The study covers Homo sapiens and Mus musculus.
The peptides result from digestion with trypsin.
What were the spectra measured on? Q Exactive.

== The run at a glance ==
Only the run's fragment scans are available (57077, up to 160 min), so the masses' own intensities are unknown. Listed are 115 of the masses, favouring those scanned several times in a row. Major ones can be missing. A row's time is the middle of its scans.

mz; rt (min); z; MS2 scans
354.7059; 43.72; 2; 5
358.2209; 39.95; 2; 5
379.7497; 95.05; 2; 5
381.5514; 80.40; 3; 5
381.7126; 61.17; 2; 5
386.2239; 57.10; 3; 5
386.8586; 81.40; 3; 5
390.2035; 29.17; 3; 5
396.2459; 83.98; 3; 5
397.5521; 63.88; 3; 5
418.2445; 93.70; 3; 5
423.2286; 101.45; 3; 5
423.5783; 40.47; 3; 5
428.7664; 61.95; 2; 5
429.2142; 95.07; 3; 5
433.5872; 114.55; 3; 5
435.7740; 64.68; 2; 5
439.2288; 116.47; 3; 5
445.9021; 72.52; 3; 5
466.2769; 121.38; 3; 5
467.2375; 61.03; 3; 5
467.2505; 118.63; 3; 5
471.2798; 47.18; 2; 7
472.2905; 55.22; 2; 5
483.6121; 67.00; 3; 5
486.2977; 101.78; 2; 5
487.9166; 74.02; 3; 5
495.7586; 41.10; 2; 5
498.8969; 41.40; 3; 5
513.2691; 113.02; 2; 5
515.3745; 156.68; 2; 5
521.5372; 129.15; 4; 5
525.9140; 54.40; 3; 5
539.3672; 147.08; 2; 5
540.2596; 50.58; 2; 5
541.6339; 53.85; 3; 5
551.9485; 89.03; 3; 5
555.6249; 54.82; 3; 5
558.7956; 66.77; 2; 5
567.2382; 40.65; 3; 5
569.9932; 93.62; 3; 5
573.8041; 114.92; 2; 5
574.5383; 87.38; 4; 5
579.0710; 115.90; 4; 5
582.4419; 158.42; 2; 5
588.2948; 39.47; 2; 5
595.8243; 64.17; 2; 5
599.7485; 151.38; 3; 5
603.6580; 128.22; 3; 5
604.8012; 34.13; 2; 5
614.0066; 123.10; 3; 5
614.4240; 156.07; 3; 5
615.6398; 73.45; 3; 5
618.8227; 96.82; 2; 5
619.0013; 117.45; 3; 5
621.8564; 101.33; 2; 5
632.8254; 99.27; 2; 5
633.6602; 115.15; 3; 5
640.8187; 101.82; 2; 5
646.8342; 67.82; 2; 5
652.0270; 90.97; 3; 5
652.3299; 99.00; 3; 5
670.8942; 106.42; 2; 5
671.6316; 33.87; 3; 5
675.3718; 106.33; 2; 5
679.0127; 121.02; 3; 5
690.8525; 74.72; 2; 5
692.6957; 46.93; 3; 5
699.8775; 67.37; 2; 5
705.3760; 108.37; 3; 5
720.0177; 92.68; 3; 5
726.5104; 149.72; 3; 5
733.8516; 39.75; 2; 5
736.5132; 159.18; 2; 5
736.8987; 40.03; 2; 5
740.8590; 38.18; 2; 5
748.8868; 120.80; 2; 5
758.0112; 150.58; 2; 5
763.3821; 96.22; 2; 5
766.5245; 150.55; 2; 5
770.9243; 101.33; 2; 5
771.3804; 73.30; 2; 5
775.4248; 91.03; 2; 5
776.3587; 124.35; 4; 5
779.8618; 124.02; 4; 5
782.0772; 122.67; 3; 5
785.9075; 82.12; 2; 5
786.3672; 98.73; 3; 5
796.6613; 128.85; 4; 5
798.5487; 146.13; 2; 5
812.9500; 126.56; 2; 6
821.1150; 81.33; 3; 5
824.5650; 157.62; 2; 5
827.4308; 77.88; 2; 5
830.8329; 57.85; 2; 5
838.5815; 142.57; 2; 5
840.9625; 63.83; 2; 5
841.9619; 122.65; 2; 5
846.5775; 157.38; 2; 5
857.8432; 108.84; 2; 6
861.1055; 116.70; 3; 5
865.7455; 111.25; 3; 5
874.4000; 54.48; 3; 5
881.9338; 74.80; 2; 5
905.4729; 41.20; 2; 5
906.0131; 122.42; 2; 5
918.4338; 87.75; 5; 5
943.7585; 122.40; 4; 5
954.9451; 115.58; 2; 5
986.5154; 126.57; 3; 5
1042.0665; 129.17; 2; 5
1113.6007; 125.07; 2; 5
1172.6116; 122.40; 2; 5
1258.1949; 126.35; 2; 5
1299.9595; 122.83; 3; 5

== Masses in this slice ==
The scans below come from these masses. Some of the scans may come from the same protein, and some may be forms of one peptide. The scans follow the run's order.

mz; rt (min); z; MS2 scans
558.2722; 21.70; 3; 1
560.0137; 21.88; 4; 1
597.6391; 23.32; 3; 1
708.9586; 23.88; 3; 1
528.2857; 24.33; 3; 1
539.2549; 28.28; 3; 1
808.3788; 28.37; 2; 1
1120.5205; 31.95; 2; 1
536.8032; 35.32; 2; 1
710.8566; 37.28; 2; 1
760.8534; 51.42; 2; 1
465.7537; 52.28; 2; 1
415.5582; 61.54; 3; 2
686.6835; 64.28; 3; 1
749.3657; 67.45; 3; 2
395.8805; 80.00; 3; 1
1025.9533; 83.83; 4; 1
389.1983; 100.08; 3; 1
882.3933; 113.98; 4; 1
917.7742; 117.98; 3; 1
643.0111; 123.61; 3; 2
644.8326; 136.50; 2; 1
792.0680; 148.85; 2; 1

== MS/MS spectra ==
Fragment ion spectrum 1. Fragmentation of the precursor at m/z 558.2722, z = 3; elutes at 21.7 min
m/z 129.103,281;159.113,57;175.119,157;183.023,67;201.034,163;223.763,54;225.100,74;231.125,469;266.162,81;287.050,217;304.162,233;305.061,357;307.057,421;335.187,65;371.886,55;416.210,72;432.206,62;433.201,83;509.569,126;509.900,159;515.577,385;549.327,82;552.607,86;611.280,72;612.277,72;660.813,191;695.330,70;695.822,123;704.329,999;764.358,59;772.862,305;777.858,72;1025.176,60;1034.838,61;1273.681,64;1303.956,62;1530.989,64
Candidates, best first:
1. KHSVSTSDRNQEER (0.99)
Source protein: ATP-dependent DNA helicase DDX31 (DDX31, Q9H8H2)
Fragment matches: y1 at 175.12, y2 at 304.16, y3 at 433.20, y6++ at 416.21, y10++ at 611.28, y11++ at 660.81, y12++ at 704.33, y13++ at 772.86, y13+++ at 515.58, b2 at 266.16, y12-H2O++ at 695.33, y12-NH3++ at 695.82, b3-H2O at 335.19, internal-HS at 225.10

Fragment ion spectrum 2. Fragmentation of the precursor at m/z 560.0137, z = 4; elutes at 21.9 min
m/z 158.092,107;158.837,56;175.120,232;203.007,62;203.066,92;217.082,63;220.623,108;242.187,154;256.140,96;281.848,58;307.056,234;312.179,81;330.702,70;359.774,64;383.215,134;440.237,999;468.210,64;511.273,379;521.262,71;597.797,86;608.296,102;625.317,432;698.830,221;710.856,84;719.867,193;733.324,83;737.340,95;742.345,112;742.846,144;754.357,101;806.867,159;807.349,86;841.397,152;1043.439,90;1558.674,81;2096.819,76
Candidates, best first:
1. LKGNKHDDGTQSDSENAGAHR (0.99)
Source protein: Centrosomal protein of 170 kDa (CEP170, Q5SW79)
Fragment matches: y1 at 175.12, y2 at 312.18, y3 at 383.22, y4 at 440.24, y4++ at 220.62, y5 at 511.27, y5++ at 256.14, y6 at 625.32, y7 at 754.36, y8 at 841.40, y10 at 1043.44, b2 at 242.19, b11++ at 597.80, b13++ at 698.83, b14++ at 742.35, b15++ at 806.87, y1-NH3 at 158.09, y6-NH3 at 608.30, y7-NH3 at 737.34, b6-H2O++ at 330.70, internal-SD at 203.07, internal-SE at 217.08, b14++ isotope at 742.85

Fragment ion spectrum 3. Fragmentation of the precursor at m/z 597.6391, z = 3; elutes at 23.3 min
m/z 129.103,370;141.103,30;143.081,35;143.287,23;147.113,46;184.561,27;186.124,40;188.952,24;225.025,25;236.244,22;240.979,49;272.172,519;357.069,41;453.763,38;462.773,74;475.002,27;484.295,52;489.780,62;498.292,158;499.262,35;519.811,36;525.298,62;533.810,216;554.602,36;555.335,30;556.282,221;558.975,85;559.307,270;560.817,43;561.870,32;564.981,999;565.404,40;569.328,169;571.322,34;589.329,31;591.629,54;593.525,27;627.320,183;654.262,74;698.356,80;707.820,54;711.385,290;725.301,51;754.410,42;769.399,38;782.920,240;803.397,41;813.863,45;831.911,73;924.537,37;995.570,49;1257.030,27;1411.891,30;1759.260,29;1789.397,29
Candidates, best first:
1. KGSGKRPAAAAAAGSAS(+79.97)PR (0.90)
Source protein: ATPase WRNIP1 (WRNIP1, Q96S55)
Fragment matches: y2 at 272.17, y6 at 654.26, y7 at 725.30, y17++ at 803.40, y18++ at 831.91, b2 at 186.12, b10 at 924.54, b10++ at 462.77, b11 at 995.57, b11++ at 498.29, b12++ at 533.81, b13++ at 569.33, y5-H3PO4 at 499.26, y6-H3PO4 at 556.28, y7-H3PO4 at 627.32, y8-H3PO4 at 698.36, y9-H3PO4 at 769.40, y17-H3PO4++ at 754.41, y18-H3PO4++ at 782.92, b10-H2O++ at 453.76, b11-NH3++ at 489.78, b12-NH3++ at 525.30, b13-NH3++ at 560.82, b14-NH3++ at 589.33, b17-H3PO4++ at 711.39, parent-H3PO4+++ at 564.98, internal-AA at 143.08

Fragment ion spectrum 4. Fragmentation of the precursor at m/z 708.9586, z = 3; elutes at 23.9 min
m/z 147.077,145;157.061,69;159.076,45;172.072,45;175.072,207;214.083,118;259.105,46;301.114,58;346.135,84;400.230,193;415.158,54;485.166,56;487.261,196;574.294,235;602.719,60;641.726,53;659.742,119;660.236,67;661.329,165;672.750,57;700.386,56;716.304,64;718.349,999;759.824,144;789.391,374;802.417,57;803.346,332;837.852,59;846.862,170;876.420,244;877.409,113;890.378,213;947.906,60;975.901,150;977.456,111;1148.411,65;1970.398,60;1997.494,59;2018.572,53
Candidates, best first: no reliable match

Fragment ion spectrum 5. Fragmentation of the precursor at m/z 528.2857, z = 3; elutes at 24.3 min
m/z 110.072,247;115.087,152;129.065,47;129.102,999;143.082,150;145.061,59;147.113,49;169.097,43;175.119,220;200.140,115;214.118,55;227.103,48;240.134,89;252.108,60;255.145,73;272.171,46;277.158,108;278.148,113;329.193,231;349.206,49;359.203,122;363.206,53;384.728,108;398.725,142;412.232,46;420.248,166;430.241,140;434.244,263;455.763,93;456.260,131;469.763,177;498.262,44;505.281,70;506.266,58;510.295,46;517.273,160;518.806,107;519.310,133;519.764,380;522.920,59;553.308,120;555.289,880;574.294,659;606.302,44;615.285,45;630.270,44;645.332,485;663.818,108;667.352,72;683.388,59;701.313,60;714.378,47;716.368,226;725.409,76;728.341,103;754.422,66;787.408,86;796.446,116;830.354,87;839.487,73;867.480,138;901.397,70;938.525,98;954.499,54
Candidates, best first:
1. GSGKRPAAAAAAGSASPR (0.99)
Source protein: ATPase WRNIP1 (WRNIP1, Q96S55)
Fragment matches: y1 at 175.12, y2 at 272.17, y3 at 359.20, y4 at 430.24, y5 at 517.27, y6 at 574.29, y7 at 645.33, y8 at 716.37, y9 at 787.41, b2 at 145.06, b8 at 725.41, b8++ at 363.21, b9 at 796.45, b9++ at 398.73, b10 at 867.48, b10++ at 434.24, b11 at 938.53, b11++ at 469.76, b12++ at 505.28, y2-NH3 at 255.15, y4-H2O at 412.23, a10 at 839.49, internal-AAA at 214.12, internal-PAA at 240.13
Another precursor seems to contribute: KEDEGAAEAKPEPGR (3+, m/z 528.59): y3 at 329.19, y5 at 555.29, b6 at 630.27, y6 at 683.39, b7 at 701.31, y7 at 754.42, b8 at 830.35, b9 at 901.40, y9 at 954.50

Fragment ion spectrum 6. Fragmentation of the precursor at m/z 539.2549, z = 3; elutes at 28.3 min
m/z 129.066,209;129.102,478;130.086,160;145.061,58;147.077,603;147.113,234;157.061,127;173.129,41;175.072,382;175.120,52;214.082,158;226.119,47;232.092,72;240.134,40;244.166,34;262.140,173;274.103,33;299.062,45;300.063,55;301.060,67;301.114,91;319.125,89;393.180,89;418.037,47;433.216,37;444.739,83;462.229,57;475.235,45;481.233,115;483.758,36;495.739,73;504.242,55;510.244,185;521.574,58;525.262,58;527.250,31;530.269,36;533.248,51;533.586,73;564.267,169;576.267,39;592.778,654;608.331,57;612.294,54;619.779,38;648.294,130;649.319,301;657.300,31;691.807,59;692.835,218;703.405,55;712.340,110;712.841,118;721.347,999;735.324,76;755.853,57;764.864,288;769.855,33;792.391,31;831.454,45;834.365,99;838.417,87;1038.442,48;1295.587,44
Candidates, best first:
1. SSGSLGHRPSQEMDK (0.99)
Source protein: Centrosomal protein of 170 kDa (CEP170, Q5SW79)
Fragment matches: y1 at 147.11, y2 at 262.14, y3 at 393.18, y7 at 834.37, y8++ at 495.74, y9++ at 564.27, y10++ at 592.78, y11++ at 649.32, y12++ at 692.84, y12+++ at 462.23, y13++ at 721.35, y13+++ at 481.23, y14++ at 764.86, y14+++ at 510.24, b2 at 175.07, b3 at 232.09, b4 at 319.13, b12++ at 612.29, b14++ at 735.32, y1-H2O at 129.10, y1-NH3 at 130.09, y13-H2O++ at 712.34, y14-H2O++ at 755.85, b2-H2O at 157.06, b3-H2O at 214.08, b4-H2O at 301.11, a2 at 147.08, parent-H2O+++ at 533.25, internal-SG at 145.06, parent-H2O+++ isotope at 533.59, y13-H2O++ isotope at 712.84

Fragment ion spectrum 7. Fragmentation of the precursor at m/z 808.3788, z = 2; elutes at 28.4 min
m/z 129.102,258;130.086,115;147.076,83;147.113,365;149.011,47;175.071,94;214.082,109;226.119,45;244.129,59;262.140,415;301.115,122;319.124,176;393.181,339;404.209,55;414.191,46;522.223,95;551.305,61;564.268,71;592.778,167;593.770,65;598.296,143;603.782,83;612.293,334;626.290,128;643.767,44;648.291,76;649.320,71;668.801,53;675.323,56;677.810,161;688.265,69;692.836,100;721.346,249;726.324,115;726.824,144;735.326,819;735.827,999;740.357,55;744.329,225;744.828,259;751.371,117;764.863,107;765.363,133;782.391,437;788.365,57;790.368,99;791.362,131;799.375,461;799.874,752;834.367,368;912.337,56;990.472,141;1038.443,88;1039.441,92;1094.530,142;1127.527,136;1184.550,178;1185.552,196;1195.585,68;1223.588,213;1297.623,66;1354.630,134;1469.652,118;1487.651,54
Same neutral mass as scan 6, at another charge and at about the same time. Recurring here: that scan's y3, y7, y9++, y10++, y11++, y12++, y13++ and y14++.
Candidates, best first:
1. SSGSLGHRPSQEMDK (0.99)
Source protein: Centrosomal protein of 170 kDa (CEP170, Q5SW79)
Fragment matches: y1 at 147.11, y2 at 262.14, y3 at 393.18, y4 at 522.22, y7 at 834.37, y8 at 990.47, y9 at 1127.53, y9++ at 564.27, y10 at 1184.55, y10++ at 592.78, y11 at 1297.62, y11++ at 649.32, y12++ at 692.84, y13++ at 721.35, y14++ at 764.86, b2 at 175.07, b4 at 319.12, b7 at 626.29, b8 at 782.39, b11 at 1094.53, b12 at 1223.59, b12++ at 612.29, b13 at 1354.63, b13++ at 677.81, b14 at 1469.65, b14++ at 735.33, y1-H2O at 129.10, y1-NH3 at 130.09, y2-H2O at 244.13, b3-H2O at 214.08, b4-H2O at 301.12, b8-NH3 at 765.36, b12-NH3++ at 603.78, b13-H2O++ at 668.80, b14-H2O++ at 726.32, a2 at 147.08, a7 at 598.30, a12 at 1195.59, parent-H2O++ at 799.38, internal-PSQEMD at 688.27, b14-H2O++ isotope at 726.82, b14++ isotope at 735.83, parent-H2O++ isotope at 799.87, y10 isotope at 1185.55

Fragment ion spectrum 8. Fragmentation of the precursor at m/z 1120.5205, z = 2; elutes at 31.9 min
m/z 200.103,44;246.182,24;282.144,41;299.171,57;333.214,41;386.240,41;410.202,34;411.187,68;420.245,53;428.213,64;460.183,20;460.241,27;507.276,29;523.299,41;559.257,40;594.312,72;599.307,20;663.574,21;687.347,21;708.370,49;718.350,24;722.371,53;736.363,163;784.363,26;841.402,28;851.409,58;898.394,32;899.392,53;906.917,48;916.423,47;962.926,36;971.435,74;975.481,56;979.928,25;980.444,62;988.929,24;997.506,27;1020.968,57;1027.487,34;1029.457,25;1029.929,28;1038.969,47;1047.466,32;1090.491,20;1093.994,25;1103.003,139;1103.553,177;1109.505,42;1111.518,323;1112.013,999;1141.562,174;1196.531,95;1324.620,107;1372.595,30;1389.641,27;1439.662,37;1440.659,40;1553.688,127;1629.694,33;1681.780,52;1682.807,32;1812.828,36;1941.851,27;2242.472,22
Candidates, best first:
1. QAVEMKNDKSEEEQSSSSVK (0.99)
Source protein: Heterogeneous nuclear ribonucleoproteins C1/C2 (HNRNPC, P07910)
Fragment matches: y2 at 246.18, y3 at 333.21, y4 at 420.25, y5 at 507.28, y6 at 594.31, y7 at 722.37, y8 at 851.41, y9 at 980.44, y10 at 1109.51, y11 at 1196.53, y12 at 1324.62, y13 at 1439.66, y14 at 1553.69, y15 at 1681.78, y15++ at 841.40, y16 at 1812.83, y16++ at 906.92, y17 at 1941.85, y17++ at 971.44, y18++ at 1020.97, b2 at 200.10, b3 at 299.17, b4 at 428.21, b5 at 559.26, b6 at 687.35, b8 at 916.42, b12 at 1389.64, b19++ at 1047.47, y17-NH3++ at 962.93, b3-NH3 at 282.14, b4-H2O at 410.20, b4-NH3 at 411.19, b7-NH3 at 784.36, b8-H2O at 898.39, b8-NH3 at 899.39, b9-NH3 at 1027.49, b12-NH3 at 1372.60, b14-NH3 at 1629.69, b18-H2O++ at 988.93, b19-NH3++ at 1038.97, parent-H2O++ at 1111.52, parent-NH3++ at 1112.01, y13 isotope at 1440.66

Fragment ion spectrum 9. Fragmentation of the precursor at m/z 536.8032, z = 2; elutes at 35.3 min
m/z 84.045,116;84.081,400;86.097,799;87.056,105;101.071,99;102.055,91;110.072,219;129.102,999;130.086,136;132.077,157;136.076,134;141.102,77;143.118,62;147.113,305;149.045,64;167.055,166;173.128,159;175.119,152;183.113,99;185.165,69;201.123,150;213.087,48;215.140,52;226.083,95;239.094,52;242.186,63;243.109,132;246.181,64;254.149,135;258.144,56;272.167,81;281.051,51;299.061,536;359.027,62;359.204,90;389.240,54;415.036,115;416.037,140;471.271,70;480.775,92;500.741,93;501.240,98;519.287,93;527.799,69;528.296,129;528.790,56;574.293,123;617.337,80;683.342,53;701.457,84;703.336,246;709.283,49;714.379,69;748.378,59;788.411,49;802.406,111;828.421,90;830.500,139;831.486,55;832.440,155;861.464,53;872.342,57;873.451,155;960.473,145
Candidates, best first:
1. NQEAIKLEK (0.99)
Source protein: Centrosomal protein of 152 kDa (CEP152, O94986)
Fragment matches: y1 at 147.11, y3 at 389.24, y6 at 701.46, y7 at 830.50, b2 at 243.11, y1-H2O at 129.10, y1-NH3 at 130.09, y2-H2O at 258.14, y8-NH3++ at 471.27, b2-NH3 at 226.08, a1 at 87.06, parent-H2O++ at 527.80, parent-NH3++ at 528.30, imm(E-H2O) at 84.05, imm(K-NH3) at 84.08, imm(L/I) at 86.10, imm(Q) at 101.07, imm(E) at 102.06
Another precursor seems to contribute: ISAVESQPSR (2+, m/z 537.28): y1 at 175.12, b2 at 201.12, y3 at 359.20, y5 at 574.29, y6 at 703.34, y7 at 802.41, y9 at 960.47

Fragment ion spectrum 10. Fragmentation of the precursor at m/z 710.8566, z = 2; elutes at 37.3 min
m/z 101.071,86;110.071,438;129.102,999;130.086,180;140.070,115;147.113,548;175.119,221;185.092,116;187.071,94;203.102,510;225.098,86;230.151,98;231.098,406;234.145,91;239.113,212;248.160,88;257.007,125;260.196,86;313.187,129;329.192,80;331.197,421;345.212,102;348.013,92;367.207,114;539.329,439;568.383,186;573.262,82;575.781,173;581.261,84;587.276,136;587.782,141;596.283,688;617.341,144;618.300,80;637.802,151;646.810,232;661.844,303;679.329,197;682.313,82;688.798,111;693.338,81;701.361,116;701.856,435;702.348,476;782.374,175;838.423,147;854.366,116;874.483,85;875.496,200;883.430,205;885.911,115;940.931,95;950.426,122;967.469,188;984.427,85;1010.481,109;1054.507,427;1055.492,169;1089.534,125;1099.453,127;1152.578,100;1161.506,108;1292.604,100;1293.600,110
Candidates, best first:
1. KTHSEEFTNSLK (0.99)
Source protein: SH2 domain-containing protein 4A (SH2D4A, Q9H788)
Fragment matches: y1 at 147.11, y2 at 260.20, y7 at 838.42, y8 at 967.47, y9 at 1054.51, y10++ at 596.28, y11 at 1292.60, y11++ at 646.81, b2 at 230.15, b3 at 367.21, b10 at 1161.51, b10++ at 581.26, b11++ at 637.80, y1-H2O at 129.10, y1-NH3 at 130.09, y10-H2O++ at 587.28, parent-H2O++ at 701.86, parent-NH3++ at 702.35, imm(H) at 110.07, y10-H2O++ isotope at 587.78, y11 isotope at 1293.60

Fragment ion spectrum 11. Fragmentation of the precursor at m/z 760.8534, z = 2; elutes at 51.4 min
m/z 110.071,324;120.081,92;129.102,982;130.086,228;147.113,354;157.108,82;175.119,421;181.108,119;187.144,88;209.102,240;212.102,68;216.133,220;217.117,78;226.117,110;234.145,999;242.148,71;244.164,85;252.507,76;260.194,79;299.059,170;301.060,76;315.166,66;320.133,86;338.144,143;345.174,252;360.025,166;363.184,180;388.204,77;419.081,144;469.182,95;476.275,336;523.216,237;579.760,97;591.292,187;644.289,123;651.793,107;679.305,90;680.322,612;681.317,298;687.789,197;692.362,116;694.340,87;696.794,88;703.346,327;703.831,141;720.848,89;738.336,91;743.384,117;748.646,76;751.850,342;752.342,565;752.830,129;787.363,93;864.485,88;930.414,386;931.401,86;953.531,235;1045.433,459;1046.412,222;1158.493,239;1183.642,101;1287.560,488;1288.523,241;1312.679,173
Candidates, best first:
1. DKDRNWDDIESK (0.99)
Source protein: Centrosomal protein of 170 kDa (CEP170, Q5SW79) (or a close relative)
Fragment matches: y1 at 147.11, y2 at 234.15, y3 at 363.18, y4 at 476.28, y5 at 591.29, y11++ at 703.35, b7 at 930.41, b8 at 1045.43, b8++ at 523.22, b9++ at 579.76, b10 at 1287.56, b10++ at 644.29, b11++ at 687.79, y1-H2O at 129.10, y1-NH3 at 130.09, y2-NH3 at 217.12, y3-H2O at 345.17, y11-H2O++ at 694.34, b2-H2O at 226.12, a2 at 216.13, parent-H2O++ at 751.85, parent-NH3++ at 752.34

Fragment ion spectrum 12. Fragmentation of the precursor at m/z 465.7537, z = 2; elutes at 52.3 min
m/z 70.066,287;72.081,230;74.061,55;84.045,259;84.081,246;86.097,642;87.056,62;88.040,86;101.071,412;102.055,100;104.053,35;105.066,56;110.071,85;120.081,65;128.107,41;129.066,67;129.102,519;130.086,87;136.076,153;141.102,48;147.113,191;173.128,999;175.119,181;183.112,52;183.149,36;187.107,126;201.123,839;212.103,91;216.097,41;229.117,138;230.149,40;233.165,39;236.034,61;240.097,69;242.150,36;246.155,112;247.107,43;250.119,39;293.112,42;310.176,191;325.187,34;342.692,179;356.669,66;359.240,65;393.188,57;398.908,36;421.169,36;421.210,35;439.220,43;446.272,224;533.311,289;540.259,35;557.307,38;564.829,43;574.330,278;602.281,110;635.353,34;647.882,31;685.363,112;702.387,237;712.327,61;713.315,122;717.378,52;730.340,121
Candidates, best first:
1. DLQQSIAR (0.99)
Source protein: Programmed cell death 6-interacting protein (PDCD6IP, Q8WUM4)
Fragment matches: y1 at 175.12, y2 at 246.16, y3 at 359.24, y4 at 446.27, y5 at 574.33, y6 at 702.39, b2 at 229.12, y5-NH3 at 557.31, y6-H2O++ at 342.69, a1 at 88.04, a2 at 201.12, imm(Q-NH3) at 84.05, imm(L/I) at 86.10, imm(Q) at 101.07

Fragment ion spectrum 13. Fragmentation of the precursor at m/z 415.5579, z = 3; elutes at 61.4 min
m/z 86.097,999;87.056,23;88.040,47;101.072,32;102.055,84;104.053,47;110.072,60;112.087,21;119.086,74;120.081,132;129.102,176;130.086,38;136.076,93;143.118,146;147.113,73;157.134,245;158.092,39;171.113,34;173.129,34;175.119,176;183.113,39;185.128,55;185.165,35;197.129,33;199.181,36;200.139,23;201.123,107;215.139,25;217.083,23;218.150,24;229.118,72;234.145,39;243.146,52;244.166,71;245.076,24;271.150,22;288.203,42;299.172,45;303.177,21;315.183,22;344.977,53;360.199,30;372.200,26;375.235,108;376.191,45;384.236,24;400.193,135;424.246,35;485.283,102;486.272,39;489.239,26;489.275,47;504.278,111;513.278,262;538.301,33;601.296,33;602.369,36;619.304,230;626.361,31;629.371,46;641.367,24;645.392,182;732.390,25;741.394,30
Candidates, best first:
1. NREILDESLR (0.99)
Source protein: Programmed cell death 6-interacting protein (PDCD6IP, Q8WUM4)
Fragment matches: y1 at 175.12, y2 at 288.20, y3 at 375.24, y4 at 504.28, y5 at 619.30, y6 at 732.39, b2 at 271.15, b3 at 400.19, b4 at 513.28, b5 at 626.36, b6 at 741.39, y1-NH3 at 158.09, y4-H2O at 486.27, y5-H2O at 601.30, a1 at 87.06, a3 at 372.20, a4 at 485.28, internal-SL-CO at 173.13, internal-SL-H2O at 183.11, internal-SL at 201.12, internal-ES at 217.08, internal-LD at 229.12, internal-DE at 245.08, imm(L/I) at 86.10, imm(D) at 88.04, imm(E) at 102.06, imm(R-NH3) at 112.09

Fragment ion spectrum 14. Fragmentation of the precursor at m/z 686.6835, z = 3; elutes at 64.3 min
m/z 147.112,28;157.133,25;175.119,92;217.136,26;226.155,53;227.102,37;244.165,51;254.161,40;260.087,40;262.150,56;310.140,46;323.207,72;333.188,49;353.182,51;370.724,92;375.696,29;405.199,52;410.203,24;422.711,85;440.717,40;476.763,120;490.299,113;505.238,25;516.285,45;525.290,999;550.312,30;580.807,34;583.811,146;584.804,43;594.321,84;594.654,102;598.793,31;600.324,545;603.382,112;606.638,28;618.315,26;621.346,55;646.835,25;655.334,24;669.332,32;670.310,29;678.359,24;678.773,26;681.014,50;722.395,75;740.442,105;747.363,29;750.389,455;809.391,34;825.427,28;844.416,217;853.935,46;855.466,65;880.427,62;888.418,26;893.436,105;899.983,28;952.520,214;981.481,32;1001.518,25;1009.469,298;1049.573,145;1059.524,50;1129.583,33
Candidates, best first:
1. SGDPRPQAAEPPDHLTITR (0.99)
Source protein: Centrosomal protein of 170 kDa (CEP170, Q5SW79) (or a close relative)
Fragment matches: y1 at 175.12, y4 at 490.30, y5 at 603.38, y6 at 740.44, y6++ at 370.72, y7 at 855.47, y8 at 952.52, y8++ at 476.76, y9 at 1049.57, y9++ at 525.29, y16++ at 899.98, y16+++ at 600.32, b3 at 260.09, b8 at 809.39, b8++ at 405.20, b9 at 880.43, b9++ at 440.72, b10 at 1009.47, b10++ at 505.24, y9-H2O++ at 516.29, y10-H2O++ at 580.81, parent-NH3+++ at 681.01, internal-EP at 227.10, internal-PR at 254.16, internal-PPD at 310.14, internal-PRPQA at 550.31, internal-PRPQAA at 621.35

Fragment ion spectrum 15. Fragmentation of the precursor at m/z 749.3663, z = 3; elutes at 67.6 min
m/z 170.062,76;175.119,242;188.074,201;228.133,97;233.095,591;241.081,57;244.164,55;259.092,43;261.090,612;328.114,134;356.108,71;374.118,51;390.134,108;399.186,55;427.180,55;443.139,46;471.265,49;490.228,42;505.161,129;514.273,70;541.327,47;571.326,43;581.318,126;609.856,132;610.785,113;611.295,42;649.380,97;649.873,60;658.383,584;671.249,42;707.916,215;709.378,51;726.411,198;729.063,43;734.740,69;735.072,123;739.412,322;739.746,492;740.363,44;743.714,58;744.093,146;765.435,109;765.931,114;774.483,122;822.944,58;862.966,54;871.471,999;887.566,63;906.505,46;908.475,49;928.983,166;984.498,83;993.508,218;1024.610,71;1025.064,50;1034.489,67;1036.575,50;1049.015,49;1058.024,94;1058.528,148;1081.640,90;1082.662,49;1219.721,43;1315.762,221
Candidates, best first:
1. MEEDPDDVPHGHITSLAVKR (0.99)
Source protein: N-alpha-acetyltransferase 10 (NAA10, P41227) (or a close relative)
Fragment matches: y1 at 175.12, y7 at 774.48, y8 at 887.57, y10 at 1081.64, y10++ at 541.33, y11++ at 609.86, y12 at 1315.76, y12++ at 658.38, y13++ at 707.92, y14++ at 765.44, y15++ at 822.94, y16++ at 871.47, y17++ at 928.98, y18++ at 993.51, y19++ at 1058.02, b2 at 261.09, b3 at 390.13, b4 at 505.16, y12-H2O++ at 649.38, y12-NH3++ at 649.87, y18-H2O++ at 984.50, y19-H2O++ at 1049.02, a2 at 233.10, internal-EE-H2O at 241.08, internal-EE at 259.09, internal-DPD at 328.11, internal-EED-H2O at 356.11, internal-EED at 374.12, internal-PDDV at 427.18, internal-DPDD at 443.14, y14++ isotope at 765.93, y19++ isotope at 1058.53

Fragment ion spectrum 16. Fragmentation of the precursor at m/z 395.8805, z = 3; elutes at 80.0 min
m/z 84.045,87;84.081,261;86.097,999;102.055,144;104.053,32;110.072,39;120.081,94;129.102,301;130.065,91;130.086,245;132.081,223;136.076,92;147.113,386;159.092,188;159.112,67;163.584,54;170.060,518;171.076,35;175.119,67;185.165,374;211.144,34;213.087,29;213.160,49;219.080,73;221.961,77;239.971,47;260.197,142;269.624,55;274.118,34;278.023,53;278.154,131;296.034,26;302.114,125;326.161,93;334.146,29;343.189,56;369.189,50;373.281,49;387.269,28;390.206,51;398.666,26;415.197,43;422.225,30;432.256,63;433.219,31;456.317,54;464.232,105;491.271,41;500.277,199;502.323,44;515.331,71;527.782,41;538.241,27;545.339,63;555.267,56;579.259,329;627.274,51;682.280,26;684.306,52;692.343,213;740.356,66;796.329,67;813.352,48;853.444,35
Candidates, best first:
1. WRPDEEILK (0.99)
Source protein: RNA-binding protein RO60 (RO60, P10155)
Fragment matches: y1 at 147.11, y2 at 260.20, y3 at 373.28, y4 at 502.32, y7++ at 422.23, y8++ at 500.28, b2 at 343.19, b4 at 555.27, b5 at 684.31, b6 at 813.35, y1-H2O at 129.10, y1-NH3 at 130.09, y8-H2O++ at 491.27, b2-NH3 at 326.16, b2-NH3++ at 163.58, b4-NH3 at 538.24, b4-NH3++ at 269.62, b5-NH3++ at 334.15, b6-NH3 at 796.33, b6-NH3++ at 398.67, parent-NH3+++ at 390.21, internal-PD at 213.09, internal-RPD at 369.19, imm(E-H2O) at 84.05, imm(K-NH3) at 84.08, imm(L/I) at 86.10, imm(E) at 102.06, imm(W) at 159.09

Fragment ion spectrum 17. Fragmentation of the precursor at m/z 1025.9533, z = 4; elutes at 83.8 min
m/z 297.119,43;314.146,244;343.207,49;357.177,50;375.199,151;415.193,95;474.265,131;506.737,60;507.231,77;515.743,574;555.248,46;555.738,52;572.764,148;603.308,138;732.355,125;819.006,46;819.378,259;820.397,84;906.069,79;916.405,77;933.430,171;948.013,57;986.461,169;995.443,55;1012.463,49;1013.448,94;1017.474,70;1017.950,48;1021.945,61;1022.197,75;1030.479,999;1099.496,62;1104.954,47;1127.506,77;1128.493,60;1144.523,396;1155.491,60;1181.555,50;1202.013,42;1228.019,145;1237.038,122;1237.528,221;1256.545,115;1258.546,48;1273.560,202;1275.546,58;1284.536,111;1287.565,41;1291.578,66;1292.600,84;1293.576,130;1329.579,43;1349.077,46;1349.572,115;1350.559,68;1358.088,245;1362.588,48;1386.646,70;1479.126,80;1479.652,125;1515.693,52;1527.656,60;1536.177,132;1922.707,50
Candidates, best first:
1. NQATSATSEKDNDDDQSDKGTYTIELENPNSEEVEAR (0.90)
Source protein: Centrosomal protein of 170 kDa (CEP170, Q5SW79)
Fragment matches: y3 at 375.20, y4 at 474.27, y5 at 603.31, y6 at 732.36, y7 at 819.38, y8 at 933.43, y9 at 1030.48, y9++ at 515.74, y10 at 1144.52, y10++ at 572.76, y11 at 1273.56, y12 at 1386.65, y13 at 1515.69, y36+++ at 1329.58, b3 at 314.15, b4 at 415.19, b13 at 1362.59, b21++ at 1104.95, b23++ at 1237.04, b24++ at 1293.58, b25++ at 1358.09, b27++ at 1479.13, b28++ at 1536.18, y8-NH3 at 916.41, y9-H2O at 1012.46, y9-NH3 at 1013.45, y9-H2O++ at 506.74, y9-NH3++ at 507.23, y10-NH3 at 1127.51, y11-NH3 at 1256.55, y18-NH3++ at 1017.47, b3-NH3 at 297.12, b6-H2O at 555.25, b23-H2O++ at 1228.02, b24-H2O++ at 1284.54, b25-H2O++ at 1349.08, b25-NH3++ at 1349.57, b28-NH3++ at 1527.66, internal-LEN at 357.18

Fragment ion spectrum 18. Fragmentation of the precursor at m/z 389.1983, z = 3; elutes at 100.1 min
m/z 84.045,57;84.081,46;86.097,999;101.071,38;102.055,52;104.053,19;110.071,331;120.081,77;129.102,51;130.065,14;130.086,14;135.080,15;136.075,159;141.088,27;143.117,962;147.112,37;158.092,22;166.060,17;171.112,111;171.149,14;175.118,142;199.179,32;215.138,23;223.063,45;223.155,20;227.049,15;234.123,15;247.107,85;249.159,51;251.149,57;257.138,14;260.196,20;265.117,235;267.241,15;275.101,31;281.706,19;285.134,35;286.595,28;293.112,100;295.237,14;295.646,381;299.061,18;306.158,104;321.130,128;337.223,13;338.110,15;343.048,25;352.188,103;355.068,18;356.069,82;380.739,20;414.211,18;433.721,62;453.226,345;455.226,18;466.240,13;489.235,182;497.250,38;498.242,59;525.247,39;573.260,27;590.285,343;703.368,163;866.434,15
Candidates, best first:
1. GLEYLHFMR (0.99)
Source protein: Serine/threonine-protein kinase 3 (STK3, Q13188) (or a close relative)
Fragment matches: y1 at 175.12, y2 at 306.16, y3 at 453.23, y4 at 590.29, y4++ at 295.65, y5 at 703.37, y5++ at 352.19, y6 at 866.43, y6++ at 433.72, y7++ at 498.24, b2 at 171.11, y1-NH3 at 158.09, y4-NH3 at 573.26, y7-H2O++ at 489.24, a2 at 143.12, internal-LH-CO at 223.16, internal-LH at 251.15, internal-HF-CO at 257.14, internal-EY-CO at 265.12, internal-EY-H2O at 275.10, internal-HF at 285.13, internal-EY at 293.11, internal-YLH at 414.21, imm(E-H2O) at 84.05, imm(L/I) at 86.10, imm(E) at 102.06, imm(M) at 104.05, imm(H) at 110.07, imm(F) at 120.08, imm(Y) at 136.08

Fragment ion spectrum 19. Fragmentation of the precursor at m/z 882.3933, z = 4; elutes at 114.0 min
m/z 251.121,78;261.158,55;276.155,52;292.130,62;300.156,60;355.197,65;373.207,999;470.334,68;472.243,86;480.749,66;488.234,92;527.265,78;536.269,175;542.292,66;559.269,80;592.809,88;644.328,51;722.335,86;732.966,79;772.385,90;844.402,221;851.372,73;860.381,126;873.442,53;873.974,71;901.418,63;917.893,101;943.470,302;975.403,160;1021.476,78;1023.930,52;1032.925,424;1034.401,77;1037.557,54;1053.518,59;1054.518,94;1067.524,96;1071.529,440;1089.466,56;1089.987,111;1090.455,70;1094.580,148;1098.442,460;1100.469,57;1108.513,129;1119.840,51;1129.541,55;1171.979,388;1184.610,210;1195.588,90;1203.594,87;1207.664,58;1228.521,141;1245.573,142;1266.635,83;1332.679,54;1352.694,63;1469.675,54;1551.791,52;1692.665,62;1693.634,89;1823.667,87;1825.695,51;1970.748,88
Candidates, best first:
1. GLETEKADVQLFMDDDSYSHHSGLEYADPEK (0.99)
Source protein: Caveolin-2 (CAV2, P51636)
Fragment matches: y2 at 276.16, y3 at 373.21, y4 at 488.23, y5 at 559.27, y6 at 722.34, y7 at 851.37, y9 at 1021.48, y10 at 1108.51, y11 at 1245.57, y13 at 1469.68, y15++ at 860.38, y16++ at 917.89, y17++ at 975.40, y18++ at 1032.93, y19++ at 1098.44, y20++ at 1171.98, y21++ at 1228.52, b3 at 300.16, b8 at 844.40, b9 at 943.47, b9++ at 472.24, b10 at 1071.53, b10++ at 536.27, b11 at 1184.61, b11++ at 592.81, y3-H2O at 355.20, y18-H2O++ at 1023.93, b10-H2O at 1053.52, b10-H2O++ at 527.27, internal-LF at 261.16

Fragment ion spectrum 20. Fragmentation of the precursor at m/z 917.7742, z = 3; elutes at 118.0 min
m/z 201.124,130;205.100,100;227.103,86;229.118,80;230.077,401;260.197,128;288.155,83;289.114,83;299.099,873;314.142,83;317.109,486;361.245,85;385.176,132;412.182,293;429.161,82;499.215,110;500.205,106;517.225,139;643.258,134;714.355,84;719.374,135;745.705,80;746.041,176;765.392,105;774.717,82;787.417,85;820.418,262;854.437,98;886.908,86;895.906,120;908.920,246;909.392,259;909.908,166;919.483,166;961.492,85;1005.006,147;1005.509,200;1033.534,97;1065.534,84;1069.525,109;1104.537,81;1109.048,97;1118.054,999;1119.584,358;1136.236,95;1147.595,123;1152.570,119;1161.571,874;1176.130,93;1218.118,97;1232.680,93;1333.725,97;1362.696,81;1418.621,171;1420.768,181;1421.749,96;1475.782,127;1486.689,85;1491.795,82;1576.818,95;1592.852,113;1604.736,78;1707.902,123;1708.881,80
Candidates, best first:
1. DNSISPESDVDTASTISLVTGETERK (0.99)
Source protein: Centrosomal protein of 170 kDa (CEP170, Q5SW79)
Fragment matches: y6 at 719.37, y7 at 820.42, y8 at 919.48, y11 at 1232.68, y12 at 1333.73, y13 at 1420.77, y14 at 1491.80, y15 at 1592.85, y16++ at 854.44, y18++ at 961.49, y19++ at 1005.01, y20++ at 1069.53, y21++ at 1118.05, y22++ at 1161.57, y23++ at 1218.12, b2 at 230.08, b3 at 317.11, b5 at 517.23, y21-H2O++ at 1109.05, y22-H2O++ at 1152.57, b3-H2O at 299.10, b4-H2O at 412.18, b5-H2O at 499.22, b5-NH3 at 500.21, a3 at 289.11, internal-SI at 201.12, internal-PE at 227.10, internal-SIS at 288.16, internal-PESD at 429.16, internal-PESDVD at 643.26, y19++ isotope at 1005.51

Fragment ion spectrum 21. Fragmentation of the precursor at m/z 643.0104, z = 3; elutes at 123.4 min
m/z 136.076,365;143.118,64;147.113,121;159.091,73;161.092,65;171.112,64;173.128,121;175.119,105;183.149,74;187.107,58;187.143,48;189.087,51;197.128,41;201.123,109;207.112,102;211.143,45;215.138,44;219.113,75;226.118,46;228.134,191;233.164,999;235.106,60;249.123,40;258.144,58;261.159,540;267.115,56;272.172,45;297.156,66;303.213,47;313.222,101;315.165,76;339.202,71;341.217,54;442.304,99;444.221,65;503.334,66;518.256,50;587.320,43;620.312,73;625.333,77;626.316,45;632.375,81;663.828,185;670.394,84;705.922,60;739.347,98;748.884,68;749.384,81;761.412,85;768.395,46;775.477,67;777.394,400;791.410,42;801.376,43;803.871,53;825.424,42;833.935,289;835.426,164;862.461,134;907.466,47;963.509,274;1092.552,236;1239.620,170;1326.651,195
Candidates, best first: unassigned

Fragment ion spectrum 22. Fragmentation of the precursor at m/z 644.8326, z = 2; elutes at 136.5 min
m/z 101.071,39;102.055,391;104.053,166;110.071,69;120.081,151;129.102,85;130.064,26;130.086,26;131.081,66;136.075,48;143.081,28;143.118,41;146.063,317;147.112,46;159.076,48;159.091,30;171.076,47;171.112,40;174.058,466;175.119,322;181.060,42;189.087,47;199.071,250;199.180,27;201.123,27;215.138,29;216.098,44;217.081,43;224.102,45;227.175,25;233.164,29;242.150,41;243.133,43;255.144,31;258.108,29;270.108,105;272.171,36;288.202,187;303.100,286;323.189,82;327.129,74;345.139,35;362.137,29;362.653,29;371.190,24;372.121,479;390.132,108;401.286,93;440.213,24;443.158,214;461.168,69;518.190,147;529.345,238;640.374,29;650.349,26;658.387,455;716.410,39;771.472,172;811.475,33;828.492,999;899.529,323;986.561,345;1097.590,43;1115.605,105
Candidates, best first:
1. (+42.01)-MESAGLEQLLR (0.99)
Source protein: Importin-4 (IPO4, Q8TEX9)
Fragment matches: y1 at 175.12, y2 at 288.20, y3 at 401.29, y4 at 529.35, y5 at 658.39, y6 at 771.47, y7 at 828.49, y8 at 899.53, y9 at 986.56, y10 at 1115.61, b1 at 174.06, b2 at 303.10, b3 at 390.13, b4 at 461.17, b5 at 518.19, y5-H2O at 640.37, y10-H2O at 1097.59, b3-H2O at 372.12, b4-H2O at 443.16, a1 at 146.06, a3 at 362.14, internal-SA-CO at 131.08, internal-GL-CO at 143.12, internal-SA at 159.08, internal-GL at 171.11, internal-ES-CO at 189.09, internal-ES-H2O at 199.07, internal-LL-CO at 199.18, internal-LE-CO at 215.14, internal-SAG at 216.10, internal-ES at 217.08, internal-LL at 227.18, internal-QL at 242.15, internal-LE at 243.13, internal-EQ at 258.11, internal-ESAG at 345.14, internal-LEQ at 371.19, imm(Q) at 101.07, imm(E) at 102.06, imm(M) at 104.05

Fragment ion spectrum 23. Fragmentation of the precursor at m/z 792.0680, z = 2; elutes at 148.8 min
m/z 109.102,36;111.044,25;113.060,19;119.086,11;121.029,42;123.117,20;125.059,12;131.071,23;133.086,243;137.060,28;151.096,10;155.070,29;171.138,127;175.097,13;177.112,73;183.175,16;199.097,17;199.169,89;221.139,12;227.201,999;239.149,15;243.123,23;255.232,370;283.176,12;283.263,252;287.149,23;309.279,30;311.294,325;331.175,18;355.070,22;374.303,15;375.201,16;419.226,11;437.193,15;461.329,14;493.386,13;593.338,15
Candidates, best first: no peptide assigned

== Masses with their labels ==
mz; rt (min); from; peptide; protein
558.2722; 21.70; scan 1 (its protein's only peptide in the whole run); KHSVSTSDRNQEER; DDX31 (rests on one peptide)
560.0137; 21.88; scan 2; LKGNKHDDGTQSDSENAGAHR; CEP170
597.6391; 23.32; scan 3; KGSGKRPAAAAAAGSAS(+79.97)PR; WRNIP1
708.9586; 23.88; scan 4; unknown; -
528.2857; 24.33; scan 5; GSGKRPAAAAAAGSASPR; WRNIP1
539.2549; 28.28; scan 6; SSGSLGHRPSQEMDK; CEP170
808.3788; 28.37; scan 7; SSGSLGHRPSQEMDK; CEP170
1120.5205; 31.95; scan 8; QAVEMKNDKSEEEQSSSSVK; HNRNPC
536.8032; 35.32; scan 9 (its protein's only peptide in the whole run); NQEAIKLEK; CEP152 (rests on one peptide)
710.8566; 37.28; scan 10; KTHSEEFTNSLK; SH2D4A
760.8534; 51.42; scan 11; DKDRNWDDIESK; CEP170 (or a close relative)
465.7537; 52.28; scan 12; DLQQSIAR; PDCD6IP
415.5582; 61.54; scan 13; NREILDESLR; PDCD6IP
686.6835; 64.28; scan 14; SGDPRPQAAEPPDHLTITR; CEP170 (or a close relative)
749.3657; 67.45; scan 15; MEEDPDDVPHGHITSLAVKR; NAA10 (or a close relative)
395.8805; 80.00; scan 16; WRPDEEILK; RO60
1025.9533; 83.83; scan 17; NQATSATSEKDNDDDQSDKGTYTIELENPNSEEVEAR; CEP170
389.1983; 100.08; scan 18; GLEYLHFMR; STK3 (or a close relative)
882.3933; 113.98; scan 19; GLETEKADVQLFMDDDSYSHHSGLEYADPEK; CAV2
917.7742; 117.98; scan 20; DNSISPESDVDTASTISLVTGETERK; CEP170
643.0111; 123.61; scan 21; unknown; -
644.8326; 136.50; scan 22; (+42.01)-MESAGLEQLLR; IPO4
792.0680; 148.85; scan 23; unknown; -

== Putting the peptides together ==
- Scans 2, 6, 7, 11, 14, 17 and 20: 6 peptides of Centrosomal protein of 170 kDa (CEP170, Q5SW79). These scans cover residues 368-388, 463-477, 481-517, 926-951, 1384-1402 and 1445-1456 of its 1584 residues. 2 of the peptides could also come from a close relative.
- Scans 3 and 5: 2 peptides of ATPase WRNIP1 (WRNIP1, Q96S55). These scans cover residues 137-155 of its 665 residues.
- Scans 12 and 13: 2 peptides of Programmed cell death 6-interacting protein (PDCD6IP, Q8WUM4). These scans cover residues 447-456 and 708-715 of its 868 residues.